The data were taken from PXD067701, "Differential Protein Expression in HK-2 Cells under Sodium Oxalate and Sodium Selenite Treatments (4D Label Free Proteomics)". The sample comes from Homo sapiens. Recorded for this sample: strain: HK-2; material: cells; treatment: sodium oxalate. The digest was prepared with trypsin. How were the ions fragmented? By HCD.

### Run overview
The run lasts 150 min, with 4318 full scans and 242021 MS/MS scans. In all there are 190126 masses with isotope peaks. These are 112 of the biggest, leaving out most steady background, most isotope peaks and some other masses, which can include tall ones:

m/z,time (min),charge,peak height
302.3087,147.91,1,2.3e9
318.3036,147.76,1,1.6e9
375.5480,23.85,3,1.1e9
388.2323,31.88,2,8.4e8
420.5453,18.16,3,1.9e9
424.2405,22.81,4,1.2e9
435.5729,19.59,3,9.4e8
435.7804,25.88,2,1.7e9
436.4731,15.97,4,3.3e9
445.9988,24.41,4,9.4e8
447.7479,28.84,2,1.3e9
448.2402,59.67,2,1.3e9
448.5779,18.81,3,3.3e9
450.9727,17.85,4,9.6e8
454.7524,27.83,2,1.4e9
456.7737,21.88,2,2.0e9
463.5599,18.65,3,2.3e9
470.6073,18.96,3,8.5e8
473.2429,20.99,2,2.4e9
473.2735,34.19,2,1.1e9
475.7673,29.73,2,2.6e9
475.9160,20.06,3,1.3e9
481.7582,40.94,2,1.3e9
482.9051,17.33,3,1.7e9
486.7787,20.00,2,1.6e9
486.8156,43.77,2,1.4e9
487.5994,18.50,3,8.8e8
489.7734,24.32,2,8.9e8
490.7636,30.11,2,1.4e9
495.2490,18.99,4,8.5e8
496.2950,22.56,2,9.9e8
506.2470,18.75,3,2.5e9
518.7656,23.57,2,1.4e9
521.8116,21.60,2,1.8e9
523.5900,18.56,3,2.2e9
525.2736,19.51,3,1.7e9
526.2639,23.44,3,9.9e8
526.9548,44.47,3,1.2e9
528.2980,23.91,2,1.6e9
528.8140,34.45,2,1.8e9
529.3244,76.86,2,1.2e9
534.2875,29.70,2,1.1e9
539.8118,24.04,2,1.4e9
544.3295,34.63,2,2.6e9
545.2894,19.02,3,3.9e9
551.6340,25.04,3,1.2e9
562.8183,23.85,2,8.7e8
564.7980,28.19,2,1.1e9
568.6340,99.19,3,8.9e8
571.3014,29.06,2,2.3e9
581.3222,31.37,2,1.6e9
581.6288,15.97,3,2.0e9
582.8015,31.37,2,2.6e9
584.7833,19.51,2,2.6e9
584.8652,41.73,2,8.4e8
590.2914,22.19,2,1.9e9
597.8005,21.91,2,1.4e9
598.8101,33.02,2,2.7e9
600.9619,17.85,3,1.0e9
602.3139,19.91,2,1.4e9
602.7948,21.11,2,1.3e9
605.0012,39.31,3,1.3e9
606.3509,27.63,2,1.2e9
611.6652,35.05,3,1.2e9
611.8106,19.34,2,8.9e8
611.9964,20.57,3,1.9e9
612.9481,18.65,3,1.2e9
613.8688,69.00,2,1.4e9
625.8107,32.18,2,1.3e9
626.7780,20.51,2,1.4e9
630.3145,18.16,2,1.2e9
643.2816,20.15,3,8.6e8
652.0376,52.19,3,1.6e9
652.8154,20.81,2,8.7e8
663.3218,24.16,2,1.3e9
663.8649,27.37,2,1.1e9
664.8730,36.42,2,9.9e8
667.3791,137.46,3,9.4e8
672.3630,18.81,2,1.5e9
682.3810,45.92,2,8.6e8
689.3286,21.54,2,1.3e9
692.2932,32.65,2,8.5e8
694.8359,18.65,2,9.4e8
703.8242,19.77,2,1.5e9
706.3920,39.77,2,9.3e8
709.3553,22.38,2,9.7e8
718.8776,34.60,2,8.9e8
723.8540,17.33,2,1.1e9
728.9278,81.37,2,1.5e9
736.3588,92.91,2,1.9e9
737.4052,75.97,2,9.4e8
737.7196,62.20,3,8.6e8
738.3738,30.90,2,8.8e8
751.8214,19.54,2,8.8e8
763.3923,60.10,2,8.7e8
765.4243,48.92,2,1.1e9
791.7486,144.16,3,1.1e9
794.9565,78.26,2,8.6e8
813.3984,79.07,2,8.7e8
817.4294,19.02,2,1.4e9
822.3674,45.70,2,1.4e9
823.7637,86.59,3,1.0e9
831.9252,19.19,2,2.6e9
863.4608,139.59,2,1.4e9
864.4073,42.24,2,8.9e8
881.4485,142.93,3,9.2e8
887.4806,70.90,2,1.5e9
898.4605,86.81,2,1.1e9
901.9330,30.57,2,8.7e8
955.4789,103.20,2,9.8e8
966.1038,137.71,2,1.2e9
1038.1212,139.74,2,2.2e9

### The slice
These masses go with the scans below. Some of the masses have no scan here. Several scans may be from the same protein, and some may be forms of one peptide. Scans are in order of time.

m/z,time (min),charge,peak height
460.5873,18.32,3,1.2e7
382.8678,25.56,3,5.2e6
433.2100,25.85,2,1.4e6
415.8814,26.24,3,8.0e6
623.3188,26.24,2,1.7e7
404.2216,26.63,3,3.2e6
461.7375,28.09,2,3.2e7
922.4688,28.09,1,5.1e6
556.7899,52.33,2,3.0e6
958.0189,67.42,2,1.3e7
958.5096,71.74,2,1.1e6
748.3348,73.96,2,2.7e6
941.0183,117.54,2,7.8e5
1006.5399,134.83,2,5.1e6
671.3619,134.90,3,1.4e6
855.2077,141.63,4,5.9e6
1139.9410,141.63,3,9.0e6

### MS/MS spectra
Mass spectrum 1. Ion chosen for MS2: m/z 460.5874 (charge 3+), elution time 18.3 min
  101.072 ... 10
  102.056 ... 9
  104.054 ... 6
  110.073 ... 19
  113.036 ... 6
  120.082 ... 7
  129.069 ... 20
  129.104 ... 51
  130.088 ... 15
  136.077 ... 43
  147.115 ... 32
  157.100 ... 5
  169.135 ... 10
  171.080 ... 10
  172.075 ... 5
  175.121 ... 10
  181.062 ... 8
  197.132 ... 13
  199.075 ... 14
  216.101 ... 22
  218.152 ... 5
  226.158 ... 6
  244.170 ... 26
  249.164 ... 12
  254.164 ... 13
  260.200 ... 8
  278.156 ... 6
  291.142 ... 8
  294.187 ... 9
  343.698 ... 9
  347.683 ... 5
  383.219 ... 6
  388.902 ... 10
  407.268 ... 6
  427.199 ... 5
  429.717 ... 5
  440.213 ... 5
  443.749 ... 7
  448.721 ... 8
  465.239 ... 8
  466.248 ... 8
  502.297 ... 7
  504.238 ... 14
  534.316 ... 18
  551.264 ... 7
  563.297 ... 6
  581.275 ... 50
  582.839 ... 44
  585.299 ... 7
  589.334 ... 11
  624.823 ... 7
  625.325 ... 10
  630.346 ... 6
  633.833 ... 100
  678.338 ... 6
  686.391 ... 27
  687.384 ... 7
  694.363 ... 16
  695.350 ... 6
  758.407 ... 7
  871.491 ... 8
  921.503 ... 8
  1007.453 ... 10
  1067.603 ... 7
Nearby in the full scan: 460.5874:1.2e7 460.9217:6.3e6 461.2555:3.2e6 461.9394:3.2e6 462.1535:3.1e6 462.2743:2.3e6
What each peak is:
y(1) 147.115
y(2) 260.200
y(4) 502.297
y(5) 589.334
y(6) 686.391
y(6) 2+ 343.698
y(10) 2+ 585.299
y(11) 2+ 633.833
b(6) 694.363
b(6) 2+ 347.683
y(1)-H2O 129.104
y(1)-NH3 130.088
y(11)-H2O 2+ 624.823
y(11)-NH3 2+ 625.325
b(3)-H2O 2+ 175.121
internal PSNQ 427.199
internal PRPD 466.248
internal PRPDD 581.275
imm(Q) 101.072
Interpretation: IPRPDDPSNQIK (prob. 0.99)
From: Vigilin (HDLBP, Q00341)

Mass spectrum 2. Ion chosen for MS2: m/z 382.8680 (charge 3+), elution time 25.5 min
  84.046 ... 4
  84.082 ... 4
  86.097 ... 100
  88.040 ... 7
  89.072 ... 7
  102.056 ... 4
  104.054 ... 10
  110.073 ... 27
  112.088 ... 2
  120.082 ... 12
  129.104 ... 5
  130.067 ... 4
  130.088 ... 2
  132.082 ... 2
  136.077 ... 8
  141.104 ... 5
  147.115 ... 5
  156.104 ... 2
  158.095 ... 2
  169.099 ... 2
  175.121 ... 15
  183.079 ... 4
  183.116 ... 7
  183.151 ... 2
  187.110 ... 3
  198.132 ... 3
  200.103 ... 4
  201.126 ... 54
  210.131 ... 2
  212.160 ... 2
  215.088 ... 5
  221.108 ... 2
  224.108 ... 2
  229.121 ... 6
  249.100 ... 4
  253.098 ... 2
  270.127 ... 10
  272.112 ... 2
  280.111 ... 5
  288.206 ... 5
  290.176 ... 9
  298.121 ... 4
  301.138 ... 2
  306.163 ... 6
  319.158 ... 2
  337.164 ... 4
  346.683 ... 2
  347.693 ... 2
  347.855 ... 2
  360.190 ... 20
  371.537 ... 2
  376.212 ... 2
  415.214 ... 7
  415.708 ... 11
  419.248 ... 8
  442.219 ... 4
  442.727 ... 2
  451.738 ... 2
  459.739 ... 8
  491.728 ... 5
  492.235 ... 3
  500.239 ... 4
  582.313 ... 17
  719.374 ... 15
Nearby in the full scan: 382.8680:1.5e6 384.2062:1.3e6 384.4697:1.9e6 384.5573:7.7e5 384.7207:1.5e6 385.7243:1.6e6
What each peak is:
y(1) 175.121
y(2) 306.163
y(3) 419.248
y(4) 582.313
y(5) 719.374
y(5) 2+ 360.190
y(7) 2+ 459.739
b(2) 229.121
y(1)-NH3 158.095
y(6)-NH3 2+ 415.708
a(1) 88.040
a(2) 201.126
internal AQH 337.164
imm(Q-NH3) 84.046
imm(L/I) 86.097
imm(M) 104.054
imm(H) 110.073
imm(R-NH3) 112.088
imm(Y) 136.077
Interpretation: DLAQHYLMR (prob. 0.99)
From: T-complex protein 1 subunit gamma (CCT3, P49368)

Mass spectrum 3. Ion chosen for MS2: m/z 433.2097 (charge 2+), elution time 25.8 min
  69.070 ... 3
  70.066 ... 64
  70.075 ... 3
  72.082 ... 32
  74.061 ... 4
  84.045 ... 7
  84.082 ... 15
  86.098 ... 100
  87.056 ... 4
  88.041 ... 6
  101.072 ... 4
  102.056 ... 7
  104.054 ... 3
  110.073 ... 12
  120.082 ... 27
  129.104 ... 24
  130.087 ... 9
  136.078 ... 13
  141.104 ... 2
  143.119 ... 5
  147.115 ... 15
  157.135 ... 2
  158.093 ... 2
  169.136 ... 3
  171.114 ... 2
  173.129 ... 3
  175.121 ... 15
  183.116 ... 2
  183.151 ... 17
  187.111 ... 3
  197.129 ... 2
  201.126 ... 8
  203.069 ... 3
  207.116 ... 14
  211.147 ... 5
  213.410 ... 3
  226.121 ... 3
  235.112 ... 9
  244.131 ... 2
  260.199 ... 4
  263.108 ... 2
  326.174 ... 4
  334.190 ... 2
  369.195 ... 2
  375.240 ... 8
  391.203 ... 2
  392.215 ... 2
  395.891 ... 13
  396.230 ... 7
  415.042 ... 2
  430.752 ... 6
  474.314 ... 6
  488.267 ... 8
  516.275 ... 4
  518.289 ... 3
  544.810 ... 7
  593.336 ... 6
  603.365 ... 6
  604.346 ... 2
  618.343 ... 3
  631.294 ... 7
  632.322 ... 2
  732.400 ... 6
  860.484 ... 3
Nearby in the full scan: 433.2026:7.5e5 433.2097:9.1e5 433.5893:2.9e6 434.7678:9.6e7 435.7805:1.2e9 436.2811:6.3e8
What each peak is:
y(1) 175.121
y(3) 369.195
y(4) 516.275
y(5) 631.294
b(2) 235.112
y(1)-NH3 158.093
a(2) 207.116
imm(D) 88.041
imm(H) 110.073
imm(F) 120.082
Interpretation: SFDFHGR (prob. 0.45) / anything else (prob. 0.55)
From: Nucleoporin SEH1 (SEH1L, Q96EE3), if the peptide is right

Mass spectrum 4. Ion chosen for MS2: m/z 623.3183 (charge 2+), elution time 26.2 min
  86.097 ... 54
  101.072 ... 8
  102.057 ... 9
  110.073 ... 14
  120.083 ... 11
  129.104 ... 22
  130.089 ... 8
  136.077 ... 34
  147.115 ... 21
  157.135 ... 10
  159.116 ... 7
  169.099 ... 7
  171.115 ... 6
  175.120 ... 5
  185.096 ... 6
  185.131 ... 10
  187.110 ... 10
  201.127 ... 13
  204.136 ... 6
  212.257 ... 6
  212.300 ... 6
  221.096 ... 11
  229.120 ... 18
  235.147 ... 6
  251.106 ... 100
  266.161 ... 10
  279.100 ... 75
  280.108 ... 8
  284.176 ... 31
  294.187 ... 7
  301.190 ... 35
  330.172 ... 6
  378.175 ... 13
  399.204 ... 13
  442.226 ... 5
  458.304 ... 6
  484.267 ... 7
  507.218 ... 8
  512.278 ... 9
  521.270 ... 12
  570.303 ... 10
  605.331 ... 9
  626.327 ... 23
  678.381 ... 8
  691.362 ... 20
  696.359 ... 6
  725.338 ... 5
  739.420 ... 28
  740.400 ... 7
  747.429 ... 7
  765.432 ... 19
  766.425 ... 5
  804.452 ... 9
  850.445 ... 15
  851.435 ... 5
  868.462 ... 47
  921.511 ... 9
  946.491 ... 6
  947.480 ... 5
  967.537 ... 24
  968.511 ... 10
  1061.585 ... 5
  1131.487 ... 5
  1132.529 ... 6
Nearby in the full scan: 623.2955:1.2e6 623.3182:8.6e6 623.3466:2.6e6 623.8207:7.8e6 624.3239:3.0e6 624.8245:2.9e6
What each peak is:
y(1) 147.115
y(2) 284.176
y(3) 399.204
y(5) 626.327
y(6) 739.420
y(7) 868.462
y(8) 967.537
y(8) 2+ 484.267
b(2) 279.100
b(3) 378.175
b(4) 507.218
y(1)-H2O 129.104
y(1)-NH3 130.089
y(7)-H2O 850.445
y(7)-NH3 851.435
a(2) 251.106
internal VE-CO 201.127
internal VE 229.120
imm(L/I) 86.097
imm(E) 102.057
imm(H) 110.073
imm(Y) 136.077
Interpretation: DYVEINIDHK (prob. 0.99)
From: Vigilin (HDLBP, Q00341)

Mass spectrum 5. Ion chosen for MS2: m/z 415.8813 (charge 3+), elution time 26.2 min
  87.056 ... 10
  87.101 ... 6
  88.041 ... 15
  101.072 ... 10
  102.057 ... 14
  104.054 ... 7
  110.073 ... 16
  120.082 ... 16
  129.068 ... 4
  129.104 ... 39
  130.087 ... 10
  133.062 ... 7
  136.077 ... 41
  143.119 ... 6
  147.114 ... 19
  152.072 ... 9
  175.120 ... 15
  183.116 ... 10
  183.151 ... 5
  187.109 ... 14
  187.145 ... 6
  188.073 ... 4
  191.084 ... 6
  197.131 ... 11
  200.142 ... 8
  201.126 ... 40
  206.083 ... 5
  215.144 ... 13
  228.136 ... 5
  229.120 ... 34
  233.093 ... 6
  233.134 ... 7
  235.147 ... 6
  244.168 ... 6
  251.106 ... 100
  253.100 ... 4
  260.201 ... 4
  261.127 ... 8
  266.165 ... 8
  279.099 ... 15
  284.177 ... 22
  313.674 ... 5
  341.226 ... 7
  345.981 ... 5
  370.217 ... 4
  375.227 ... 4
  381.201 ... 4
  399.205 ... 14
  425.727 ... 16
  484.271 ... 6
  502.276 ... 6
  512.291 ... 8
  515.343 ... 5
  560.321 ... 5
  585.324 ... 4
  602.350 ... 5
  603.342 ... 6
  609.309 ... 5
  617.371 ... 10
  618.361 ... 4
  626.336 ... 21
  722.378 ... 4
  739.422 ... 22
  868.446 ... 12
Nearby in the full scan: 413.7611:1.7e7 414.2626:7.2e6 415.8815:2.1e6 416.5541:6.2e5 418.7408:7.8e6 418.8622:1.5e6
Same neutral mass as scan 4, in a different charge state and at about the same time. The peaks in common include scan 4's b(2), y(1), y(2), y(3), y(5), y(6) and y(8) 2+.
What each peak is:
y(1) 147.114
y(2) 284.177
y(3) 399.205
y(4) 512.291
y(5) 626.336
y(5) 2+ 313.674
y(6) 739.422
y(6) 2+ 370.217
y(8) 2+ 484.271
b(2) 279.099
y(1)-H2O 129.104
y(1)-NH3 130.087
y(2)-H2O 266.165
y(5)-NH3 609.309
y(7)-H2O 2+ 425.727
a(1) 88.041
a(2) 251.106
internal IN-CO 200.142
internal VE-CO 201.126
internal IN 228.136
internal VE 229.120
internal INI 341.226
imm(N) 87.056
imm(E) 102.057
imm(H) 110.073
imm(Y) 136.077
Interpretation: DYVEINIDHK (prob. 0.99)
From: Vigilin (HDLBP, Q00341)

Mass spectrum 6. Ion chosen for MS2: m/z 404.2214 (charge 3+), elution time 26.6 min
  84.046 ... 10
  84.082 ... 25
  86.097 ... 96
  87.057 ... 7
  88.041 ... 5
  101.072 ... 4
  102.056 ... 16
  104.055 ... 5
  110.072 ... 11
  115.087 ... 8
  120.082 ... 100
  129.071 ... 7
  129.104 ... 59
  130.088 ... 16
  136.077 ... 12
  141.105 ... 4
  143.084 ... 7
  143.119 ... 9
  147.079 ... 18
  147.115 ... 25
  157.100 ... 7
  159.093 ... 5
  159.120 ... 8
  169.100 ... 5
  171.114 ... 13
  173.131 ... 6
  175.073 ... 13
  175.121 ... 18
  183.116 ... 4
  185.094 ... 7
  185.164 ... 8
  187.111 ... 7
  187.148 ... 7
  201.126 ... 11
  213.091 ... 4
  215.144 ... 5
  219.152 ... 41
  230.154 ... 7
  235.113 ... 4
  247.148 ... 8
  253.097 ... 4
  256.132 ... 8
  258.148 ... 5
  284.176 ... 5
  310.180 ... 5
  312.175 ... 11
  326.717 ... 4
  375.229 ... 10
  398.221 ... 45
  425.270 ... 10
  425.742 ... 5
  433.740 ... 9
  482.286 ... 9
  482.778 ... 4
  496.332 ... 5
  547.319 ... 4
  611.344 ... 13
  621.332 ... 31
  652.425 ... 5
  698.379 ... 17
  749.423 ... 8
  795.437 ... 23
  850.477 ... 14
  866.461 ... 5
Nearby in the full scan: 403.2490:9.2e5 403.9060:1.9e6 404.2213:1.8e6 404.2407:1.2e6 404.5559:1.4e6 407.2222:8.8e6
What each peak is:
y(1) 175.121
y(2) 312.175
y(3) 425.270
y(4) 611.344
y(5) 698.379
y(6) 795.437
y(6) 2+ 398.221
y(7) 866.461
y(7) 2+ 433.740
b(2) 175.073
b(3)-H2O 256.132
a(2) 147.079
internal SVA 258.148
imm(L/I) 86.097
imm(H) 110.072
imm(W) 159.093
Interpretation: SSVAAPSWLHR (prob. 0.99)
From: Vigilin (HDLBP, Q00341)

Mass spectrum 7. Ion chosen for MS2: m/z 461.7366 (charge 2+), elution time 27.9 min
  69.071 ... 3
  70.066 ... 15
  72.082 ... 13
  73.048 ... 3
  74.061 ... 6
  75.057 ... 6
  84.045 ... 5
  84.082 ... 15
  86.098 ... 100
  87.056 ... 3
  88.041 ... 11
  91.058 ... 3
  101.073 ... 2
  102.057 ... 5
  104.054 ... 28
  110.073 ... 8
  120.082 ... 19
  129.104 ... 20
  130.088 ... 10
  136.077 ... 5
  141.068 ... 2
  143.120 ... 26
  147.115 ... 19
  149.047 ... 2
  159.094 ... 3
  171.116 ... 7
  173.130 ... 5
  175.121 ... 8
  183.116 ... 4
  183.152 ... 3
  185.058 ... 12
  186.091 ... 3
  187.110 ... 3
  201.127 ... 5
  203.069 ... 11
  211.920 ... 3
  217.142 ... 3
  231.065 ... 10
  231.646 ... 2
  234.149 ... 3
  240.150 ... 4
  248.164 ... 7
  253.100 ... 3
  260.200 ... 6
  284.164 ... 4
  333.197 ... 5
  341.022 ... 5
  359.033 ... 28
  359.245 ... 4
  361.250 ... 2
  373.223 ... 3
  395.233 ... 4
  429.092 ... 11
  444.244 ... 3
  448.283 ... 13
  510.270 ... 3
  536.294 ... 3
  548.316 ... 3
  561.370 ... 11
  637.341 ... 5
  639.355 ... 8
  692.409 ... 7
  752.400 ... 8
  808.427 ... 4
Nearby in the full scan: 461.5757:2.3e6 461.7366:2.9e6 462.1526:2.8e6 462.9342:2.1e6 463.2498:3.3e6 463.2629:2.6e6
What each peak is:
y(1) 147.115
y(2) 260.200
y(3) 361.250
y(4) 448.283
y(5) 561.370
y(6) 692.409
b(2) 231.065
y(1)-H2O 129.104
y(1)-NH3 130.088
a(1) 88.041
a(2) 203.069
internal IS-CO 173.130
internal IS-H2O 183.116
internal IS 201.127
imm(T) 74.061
imm(K-NH3) 84.082
imm(L/I) 86.098
imm(M) 104.054
Interpretation: DDMISTLK (prob. 0.99)
From: T-complex protein 1 subunit gamma (CCT3, P49368)

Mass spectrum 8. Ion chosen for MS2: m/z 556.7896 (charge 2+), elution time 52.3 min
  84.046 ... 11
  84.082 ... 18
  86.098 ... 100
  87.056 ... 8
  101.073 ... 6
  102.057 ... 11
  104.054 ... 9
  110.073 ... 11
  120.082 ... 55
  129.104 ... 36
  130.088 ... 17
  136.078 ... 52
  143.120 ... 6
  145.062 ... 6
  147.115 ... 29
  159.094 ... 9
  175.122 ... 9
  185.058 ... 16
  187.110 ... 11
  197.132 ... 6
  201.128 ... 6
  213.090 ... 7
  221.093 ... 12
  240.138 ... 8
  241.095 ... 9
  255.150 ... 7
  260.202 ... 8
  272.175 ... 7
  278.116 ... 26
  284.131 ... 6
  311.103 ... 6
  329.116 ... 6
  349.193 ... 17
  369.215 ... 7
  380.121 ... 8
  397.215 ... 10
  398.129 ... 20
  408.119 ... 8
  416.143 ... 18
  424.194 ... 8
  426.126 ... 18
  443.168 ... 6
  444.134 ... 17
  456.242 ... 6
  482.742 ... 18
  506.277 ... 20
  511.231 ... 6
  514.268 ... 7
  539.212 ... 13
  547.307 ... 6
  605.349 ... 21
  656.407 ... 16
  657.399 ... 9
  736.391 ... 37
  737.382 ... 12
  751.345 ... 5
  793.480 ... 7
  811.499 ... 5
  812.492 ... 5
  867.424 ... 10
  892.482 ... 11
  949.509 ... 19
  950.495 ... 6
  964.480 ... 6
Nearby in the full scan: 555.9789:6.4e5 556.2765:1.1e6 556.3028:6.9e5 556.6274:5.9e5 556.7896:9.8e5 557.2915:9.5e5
What each peak is:
y(1) 175.122
y(2) 272.175
y(4) 506.277
y(5) 605.349
y(6) 736.391
y(8) 892.482
y(9) 949.509
b(2) 221.093
b(3) 278.116
y(2)-NH3 255.150
imm(M) 104.054
imm(F) 120.082
imm(Y) 136.078
Interpretation: YGGVMVSFPR (prob. 0.99)
From: Vigilin (HDLBP, Q00341)

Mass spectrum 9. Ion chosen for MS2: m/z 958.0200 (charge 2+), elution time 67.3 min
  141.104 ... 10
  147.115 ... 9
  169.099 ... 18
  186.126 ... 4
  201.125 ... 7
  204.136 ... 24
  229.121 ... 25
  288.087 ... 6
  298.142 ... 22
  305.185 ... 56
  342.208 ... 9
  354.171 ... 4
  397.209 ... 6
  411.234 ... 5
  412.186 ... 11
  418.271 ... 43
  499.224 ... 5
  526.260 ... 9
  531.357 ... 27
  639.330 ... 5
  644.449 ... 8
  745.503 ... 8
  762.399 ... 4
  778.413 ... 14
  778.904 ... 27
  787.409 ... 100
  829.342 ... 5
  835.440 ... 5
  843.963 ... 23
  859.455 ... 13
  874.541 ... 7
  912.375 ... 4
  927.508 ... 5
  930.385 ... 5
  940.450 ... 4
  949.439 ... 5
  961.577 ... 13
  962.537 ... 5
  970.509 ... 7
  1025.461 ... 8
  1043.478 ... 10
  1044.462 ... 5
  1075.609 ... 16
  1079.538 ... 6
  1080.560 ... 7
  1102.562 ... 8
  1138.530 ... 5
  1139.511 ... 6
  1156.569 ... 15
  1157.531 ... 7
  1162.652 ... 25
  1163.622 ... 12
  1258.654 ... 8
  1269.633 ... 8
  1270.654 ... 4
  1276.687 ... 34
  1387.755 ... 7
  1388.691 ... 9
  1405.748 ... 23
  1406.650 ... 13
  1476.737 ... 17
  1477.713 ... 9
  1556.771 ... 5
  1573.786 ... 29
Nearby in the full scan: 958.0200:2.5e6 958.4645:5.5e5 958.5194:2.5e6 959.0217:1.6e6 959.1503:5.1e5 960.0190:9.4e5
What each peak is:
y(1) 147.115
y(2) 204.136
y(3) 305.185
y(4) 418.271
y(5) 531.357
y(6) 644.449
y(7) 745.503
y(8) 874.541
y(9) 961.577
y(10) 1075.609
y(11) 1162.652
y(12) 1276.687
y(13) 1405.748
y(14) 1476.737
y(15) 1573.786
y(15) 2+ 787.409
y(16) 2+ 843.963
b(2) 229.121
b(3) 342.208
b(6) 639.330
y(2)-H2O 186.126
y(12)-H2O 1258.654
y(13)-NH3 1388.691
y(15)-NH3 1556.771
y(15)-H2O 2+ 778.413
y(15)-NH3 2+ 778.904
y(16)-NH3 2+ 835.440
a(2) 201.125
internal PA-CO 141.104
internal PA 169.099
internal PAE 298.142
internal DLPA 397.209
internal PAEN 412.186
internal PAENS 499.224
Interpretation: IDLPAENSNSETIIITGK (prob. 0.99)
From: Vigilin (HDLBP, Q00341)

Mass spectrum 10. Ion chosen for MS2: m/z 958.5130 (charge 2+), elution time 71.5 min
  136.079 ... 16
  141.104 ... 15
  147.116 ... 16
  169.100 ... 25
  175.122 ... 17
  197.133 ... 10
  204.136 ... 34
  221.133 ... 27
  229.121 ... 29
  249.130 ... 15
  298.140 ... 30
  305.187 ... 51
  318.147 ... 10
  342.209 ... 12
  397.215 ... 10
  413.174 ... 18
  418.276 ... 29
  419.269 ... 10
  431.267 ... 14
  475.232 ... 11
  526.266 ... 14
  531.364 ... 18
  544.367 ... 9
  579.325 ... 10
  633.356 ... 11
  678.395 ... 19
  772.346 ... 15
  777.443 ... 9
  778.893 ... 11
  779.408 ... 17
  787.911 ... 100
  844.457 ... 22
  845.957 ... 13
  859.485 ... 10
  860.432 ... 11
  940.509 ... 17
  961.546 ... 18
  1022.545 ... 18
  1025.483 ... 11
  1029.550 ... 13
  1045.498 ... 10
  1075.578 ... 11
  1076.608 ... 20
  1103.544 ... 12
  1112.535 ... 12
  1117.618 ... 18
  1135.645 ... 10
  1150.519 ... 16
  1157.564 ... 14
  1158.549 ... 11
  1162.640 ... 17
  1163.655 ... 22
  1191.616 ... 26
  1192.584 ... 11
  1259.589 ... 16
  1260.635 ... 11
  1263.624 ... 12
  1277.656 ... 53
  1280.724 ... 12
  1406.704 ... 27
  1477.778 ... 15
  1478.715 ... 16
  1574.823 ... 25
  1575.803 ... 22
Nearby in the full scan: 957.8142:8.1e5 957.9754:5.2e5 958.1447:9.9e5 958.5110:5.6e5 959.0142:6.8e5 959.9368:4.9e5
Against scan 9, the neutral mass is about 0.99 Da heavier. Recurring here: that scan's b(2), b(3), y(1), y(2), y(3), y(4), y(5) and y(11). Shifted by that mass, divided by the ion's charge: that scan's y(12) to 1277.656, y(13) to 1406.704, y(15) 2+ to 787.911, y(16) 2+ to 844.457.
What each peak is:
y(1) 147.116
y(2) 204.136
y(3) 305.187
y(4) 418.276
y(5) 531.364
y(9) 961.546
y(11) 1162.640
y(12) 1277.656
y(13) 1406.704
y(14) 1477.778
y(15) 1574.823
y(15) 2+ 787.911
y(16) 2+ 844.457
b(2) 229.121
b(3) 342.209
y(12)-NH3 1260.635
y(15)-H2O 2+ 778.893
y(15)-NH3 2+ 779.408
internal DLPA 397.215
internal PAEN[+0.9840] 413.174
Interpretation: IDLPAEN[+0.9840]SNSETIIITGK (prob. 0.65) / IDLPAENSN[+0.9840]SETIIITGK (prob. 0.20) / anything else (prob. 0.15)
The fragments leave the site open.
From: Vigilin (HDLBP, Q00341)

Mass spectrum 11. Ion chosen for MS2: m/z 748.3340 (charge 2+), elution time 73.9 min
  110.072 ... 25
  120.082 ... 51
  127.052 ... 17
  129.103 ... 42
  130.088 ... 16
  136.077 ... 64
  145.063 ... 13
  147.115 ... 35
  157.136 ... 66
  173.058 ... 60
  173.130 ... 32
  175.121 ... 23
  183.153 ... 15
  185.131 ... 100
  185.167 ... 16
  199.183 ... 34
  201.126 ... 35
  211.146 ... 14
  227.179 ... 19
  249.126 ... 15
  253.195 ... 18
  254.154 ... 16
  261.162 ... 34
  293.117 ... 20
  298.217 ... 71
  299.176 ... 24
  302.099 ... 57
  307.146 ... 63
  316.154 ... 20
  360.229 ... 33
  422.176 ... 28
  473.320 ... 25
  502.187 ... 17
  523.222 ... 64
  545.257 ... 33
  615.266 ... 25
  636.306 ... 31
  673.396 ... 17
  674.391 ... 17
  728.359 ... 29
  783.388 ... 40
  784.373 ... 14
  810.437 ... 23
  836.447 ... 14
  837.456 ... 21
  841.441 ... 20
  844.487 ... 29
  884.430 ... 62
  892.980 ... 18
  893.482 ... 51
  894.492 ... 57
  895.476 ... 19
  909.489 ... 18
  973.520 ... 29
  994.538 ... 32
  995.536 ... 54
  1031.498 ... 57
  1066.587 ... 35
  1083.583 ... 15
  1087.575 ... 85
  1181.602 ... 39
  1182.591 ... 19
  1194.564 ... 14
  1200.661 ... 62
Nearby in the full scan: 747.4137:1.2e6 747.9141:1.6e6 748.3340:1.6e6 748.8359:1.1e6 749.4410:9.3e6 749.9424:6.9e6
What each peak is:
y(1) 147.115
y(2) 307.146
y(3) 422.176
y(4) 523.222
y(5) 636.306
y(6) 783.388
y(7) 884.430
y(8) 1031.498
y(9) 1194.564
b(2) 173.058
b(3) 302.099
y(1)-H2O 129.103
y(1)-NH3 130.088
a(2) 145.063
imm(F) 120.082
imm(Y) 136.077
Interpretation: GDEYFTFITDC[+57.0215]K (prob. 0.99)
From: T-complex protein 1 subunit gamma (CCT3, P49368)

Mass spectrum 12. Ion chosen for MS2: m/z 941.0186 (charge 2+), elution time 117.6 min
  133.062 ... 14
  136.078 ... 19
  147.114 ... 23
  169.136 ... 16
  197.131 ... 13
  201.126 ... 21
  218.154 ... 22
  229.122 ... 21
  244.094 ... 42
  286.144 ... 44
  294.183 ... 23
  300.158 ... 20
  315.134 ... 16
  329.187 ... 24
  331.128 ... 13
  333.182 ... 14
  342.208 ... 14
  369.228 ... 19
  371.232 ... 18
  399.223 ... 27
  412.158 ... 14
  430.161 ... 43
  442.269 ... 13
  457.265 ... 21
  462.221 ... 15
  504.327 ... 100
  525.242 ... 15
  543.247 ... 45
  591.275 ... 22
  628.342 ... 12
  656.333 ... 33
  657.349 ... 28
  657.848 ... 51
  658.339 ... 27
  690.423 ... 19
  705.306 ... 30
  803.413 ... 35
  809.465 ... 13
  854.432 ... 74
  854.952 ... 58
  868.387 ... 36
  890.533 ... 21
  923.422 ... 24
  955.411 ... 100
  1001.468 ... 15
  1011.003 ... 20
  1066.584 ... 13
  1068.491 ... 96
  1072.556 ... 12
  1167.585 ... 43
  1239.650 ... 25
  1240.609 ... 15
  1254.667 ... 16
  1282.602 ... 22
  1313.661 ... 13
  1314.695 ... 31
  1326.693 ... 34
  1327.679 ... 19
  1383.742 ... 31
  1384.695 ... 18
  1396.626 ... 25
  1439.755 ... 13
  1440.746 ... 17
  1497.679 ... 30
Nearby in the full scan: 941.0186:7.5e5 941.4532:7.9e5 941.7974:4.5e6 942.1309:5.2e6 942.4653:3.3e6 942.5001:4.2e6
What each peak is:
y(1) 147.114
y(2) 294.183
y(4) 504.327
y(6) 690.423
y(8) 890.533
y(11) 1254.667
y(12) 1383.742
b(3) 286.144
b(4) 399.223
a(4) 371.232
imm(Y) 136.078
Interpretation: VADLVENSYSISVPIFK (prob. 0.99)
From: Vigilin (HDLBP, Q00341)

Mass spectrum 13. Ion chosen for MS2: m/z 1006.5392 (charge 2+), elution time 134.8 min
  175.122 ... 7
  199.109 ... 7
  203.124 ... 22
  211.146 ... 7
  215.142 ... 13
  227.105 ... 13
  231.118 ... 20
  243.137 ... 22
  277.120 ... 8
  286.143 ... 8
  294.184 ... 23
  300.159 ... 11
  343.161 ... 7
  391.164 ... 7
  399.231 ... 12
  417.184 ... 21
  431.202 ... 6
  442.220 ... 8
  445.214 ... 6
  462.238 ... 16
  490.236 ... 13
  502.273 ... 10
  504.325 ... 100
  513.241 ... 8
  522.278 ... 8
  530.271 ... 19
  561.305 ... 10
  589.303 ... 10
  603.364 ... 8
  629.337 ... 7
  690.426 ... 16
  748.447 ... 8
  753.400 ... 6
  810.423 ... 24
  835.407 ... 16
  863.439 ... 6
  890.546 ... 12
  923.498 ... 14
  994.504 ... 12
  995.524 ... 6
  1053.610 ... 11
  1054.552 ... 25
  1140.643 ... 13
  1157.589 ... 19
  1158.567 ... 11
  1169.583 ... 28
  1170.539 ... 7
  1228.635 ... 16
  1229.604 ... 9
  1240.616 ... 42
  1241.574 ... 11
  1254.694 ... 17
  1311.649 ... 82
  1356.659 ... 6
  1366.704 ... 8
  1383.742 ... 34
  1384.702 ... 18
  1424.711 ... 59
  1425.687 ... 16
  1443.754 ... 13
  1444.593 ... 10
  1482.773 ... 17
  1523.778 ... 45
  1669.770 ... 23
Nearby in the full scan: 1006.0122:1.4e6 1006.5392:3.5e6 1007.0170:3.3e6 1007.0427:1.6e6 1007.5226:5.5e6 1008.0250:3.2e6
Relative to scan 12, the neutral mass is about 131.04 Da heavier. Shared peaks include that scan's y(2), y(4), y(6), y(8), y(11) and y(12). Shifted by that mass: scan 12's b(3) to 417.184 (b(4) here), b(4) to 530.271 (b(5) here).
What each peak is:
y(2) 294.184
y(4) 504.325
y(6) 690.426
y(8) 890.546
y(9) 1053.610
y(10) 1140.643
y(11) 1254.694
y(12) 1383.742
b(2) 231.118
b(4) 417.184
b(5) 530.271
b(6) 629.337
y(12)-NH3 1366.704
a(2) 203.124
a(5) 502.273
internal VAD 286.143
internal ADL 300.159
internal VADL 399.231
Interpretation: MVADLVENSYSISVPIFK (prob. 0.99)
From: Vigilin (HDLBP, Q00341)
Likely co-fragmented peptide: FEGGVVIAADMLGSYGSLAR/2 at m/z 1007.02, with y(1) 175.122, b(2) 277.120, b(4) 391.164, b(5) 490.236, b(6) 589.303, y(7) 753.400, y(8) 810.423, y(10) 1054.552, y(11) 1169.583, y(12) 1240.616, y(13) 1311.649

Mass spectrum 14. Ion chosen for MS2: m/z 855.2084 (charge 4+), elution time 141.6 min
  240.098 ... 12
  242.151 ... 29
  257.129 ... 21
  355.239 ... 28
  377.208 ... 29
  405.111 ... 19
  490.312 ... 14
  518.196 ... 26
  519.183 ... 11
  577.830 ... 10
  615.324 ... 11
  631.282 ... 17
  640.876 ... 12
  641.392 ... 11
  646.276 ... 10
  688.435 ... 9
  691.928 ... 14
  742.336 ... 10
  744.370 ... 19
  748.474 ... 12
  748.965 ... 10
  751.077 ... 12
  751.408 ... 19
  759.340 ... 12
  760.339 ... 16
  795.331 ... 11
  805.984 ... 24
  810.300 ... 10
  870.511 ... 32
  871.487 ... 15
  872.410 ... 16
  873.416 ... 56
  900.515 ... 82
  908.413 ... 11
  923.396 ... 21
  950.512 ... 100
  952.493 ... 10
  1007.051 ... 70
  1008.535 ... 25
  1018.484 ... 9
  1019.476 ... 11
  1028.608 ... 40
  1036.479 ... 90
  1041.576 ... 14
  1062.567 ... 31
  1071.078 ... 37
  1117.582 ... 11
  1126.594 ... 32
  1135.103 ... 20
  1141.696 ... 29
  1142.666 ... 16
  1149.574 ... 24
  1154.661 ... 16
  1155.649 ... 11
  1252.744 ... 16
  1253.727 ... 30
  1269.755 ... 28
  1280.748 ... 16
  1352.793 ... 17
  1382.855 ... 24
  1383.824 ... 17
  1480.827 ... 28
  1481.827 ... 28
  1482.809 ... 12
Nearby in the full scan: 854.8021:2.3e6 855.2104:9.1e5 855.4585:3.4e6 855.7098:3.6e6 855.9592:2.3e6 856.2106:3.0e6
What each peak is:
y(3) 377.208
y(6) 688.435
y(8) 900.515
y(9) 1028.608
y(10) 1141.696
y(11) 1269.755
y(12) 1382.855
y(12) 2+ 691.928
y(13) 2+ 748.474
y(14) 2+ 805.984
y(15) 2+ 870.511
y(16) 2+ 950.512
y(17) 2+ 1007.051
y(18) 2+ 1071.078
b(3) 355.239
b(5) 615.324
b(6) 744.370
b(7) 873.416
b(8) 1036.479
b(9) 1149.574
y(11)-NH3 1252.744
y(18)-NH3 2+ 1062.567
y(19)-NH3 2+ 1126.594
b(8)-H2O 1018.484
internal LQ 242.151
internal QQ 257.129
internal C[+57.0215]ED 405.111
internal QMEE 518.196
internal MEEE 519.183
Interpretation: ILQMEEEYIQQLC[+57.0215]EDIIQLKPDVVITEK (prob. 0.99)
From: T-complex protein 1 subunit gamma (CCT3, P49368)

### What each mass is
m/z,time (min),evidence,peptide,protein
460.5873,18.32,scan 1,IPRPDDPSNQIK,HDLBP
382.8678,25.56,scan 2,DLAQHYLMR,CCT3
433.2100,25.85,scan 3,SFDFHGR (only a guess),"SEH1L, if the peptide is right"
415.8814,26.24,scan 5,DYVEINIDHK,HDLBP
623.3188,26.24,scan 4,DYVEINIDHK,HDLBP
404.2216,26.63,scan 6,SSVAAPSWLHR,HDLBP
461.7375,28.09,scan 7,DDMISTLK,CCT3
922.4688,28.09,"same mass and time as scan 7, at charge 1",DDMISTLK,CCT3
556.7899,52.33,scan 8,YGGVMVSFPR,HDLBP
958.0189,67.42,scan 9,IDLPAENSNSETIIITGK,HDLBP
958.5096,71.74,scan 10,IDLPAEN[+0.9840]SNSETIIITGK (site uncertain),HDLBP
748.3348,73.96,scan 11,GDEYFTFITDC[+57.0215]K,CCT3
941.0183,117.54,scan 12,VADLVENSYSISVPIFK,HDLBP
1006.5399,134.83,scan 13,MVADLVENSYSISVPIFK,HDLBP
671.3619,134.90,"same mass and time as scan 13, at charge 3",MVADLVENSYSISVPIFK,HDLBP
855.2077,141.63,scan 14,ILQMEEEYIQQLC[+57.0215]EDIIQLKPDVVITEK,CCT3
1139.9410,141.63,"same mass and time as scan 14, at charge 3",ILQMEEEYIQQLC[+57.0215]EDIIQLKPDVVITEK,CCT3

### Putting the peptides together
- Scans 1, 4, 5, 6, 8, 9, 10, 12 and 13: 7 peptides of Vigilin (HDLBP, Q00341). These scans cover residues 186-197, 367-377, 436-445, 573-590, 615-632 and 830-839 of its 1268 residues.
- Scans 2, 7, 11 and 14: 4 peptides of T-complex protein 1 subunit gamma (CCT3, P49368). These scans cover residues 131-138, 267-294, 298-306 and 356-367 of its 545 residues.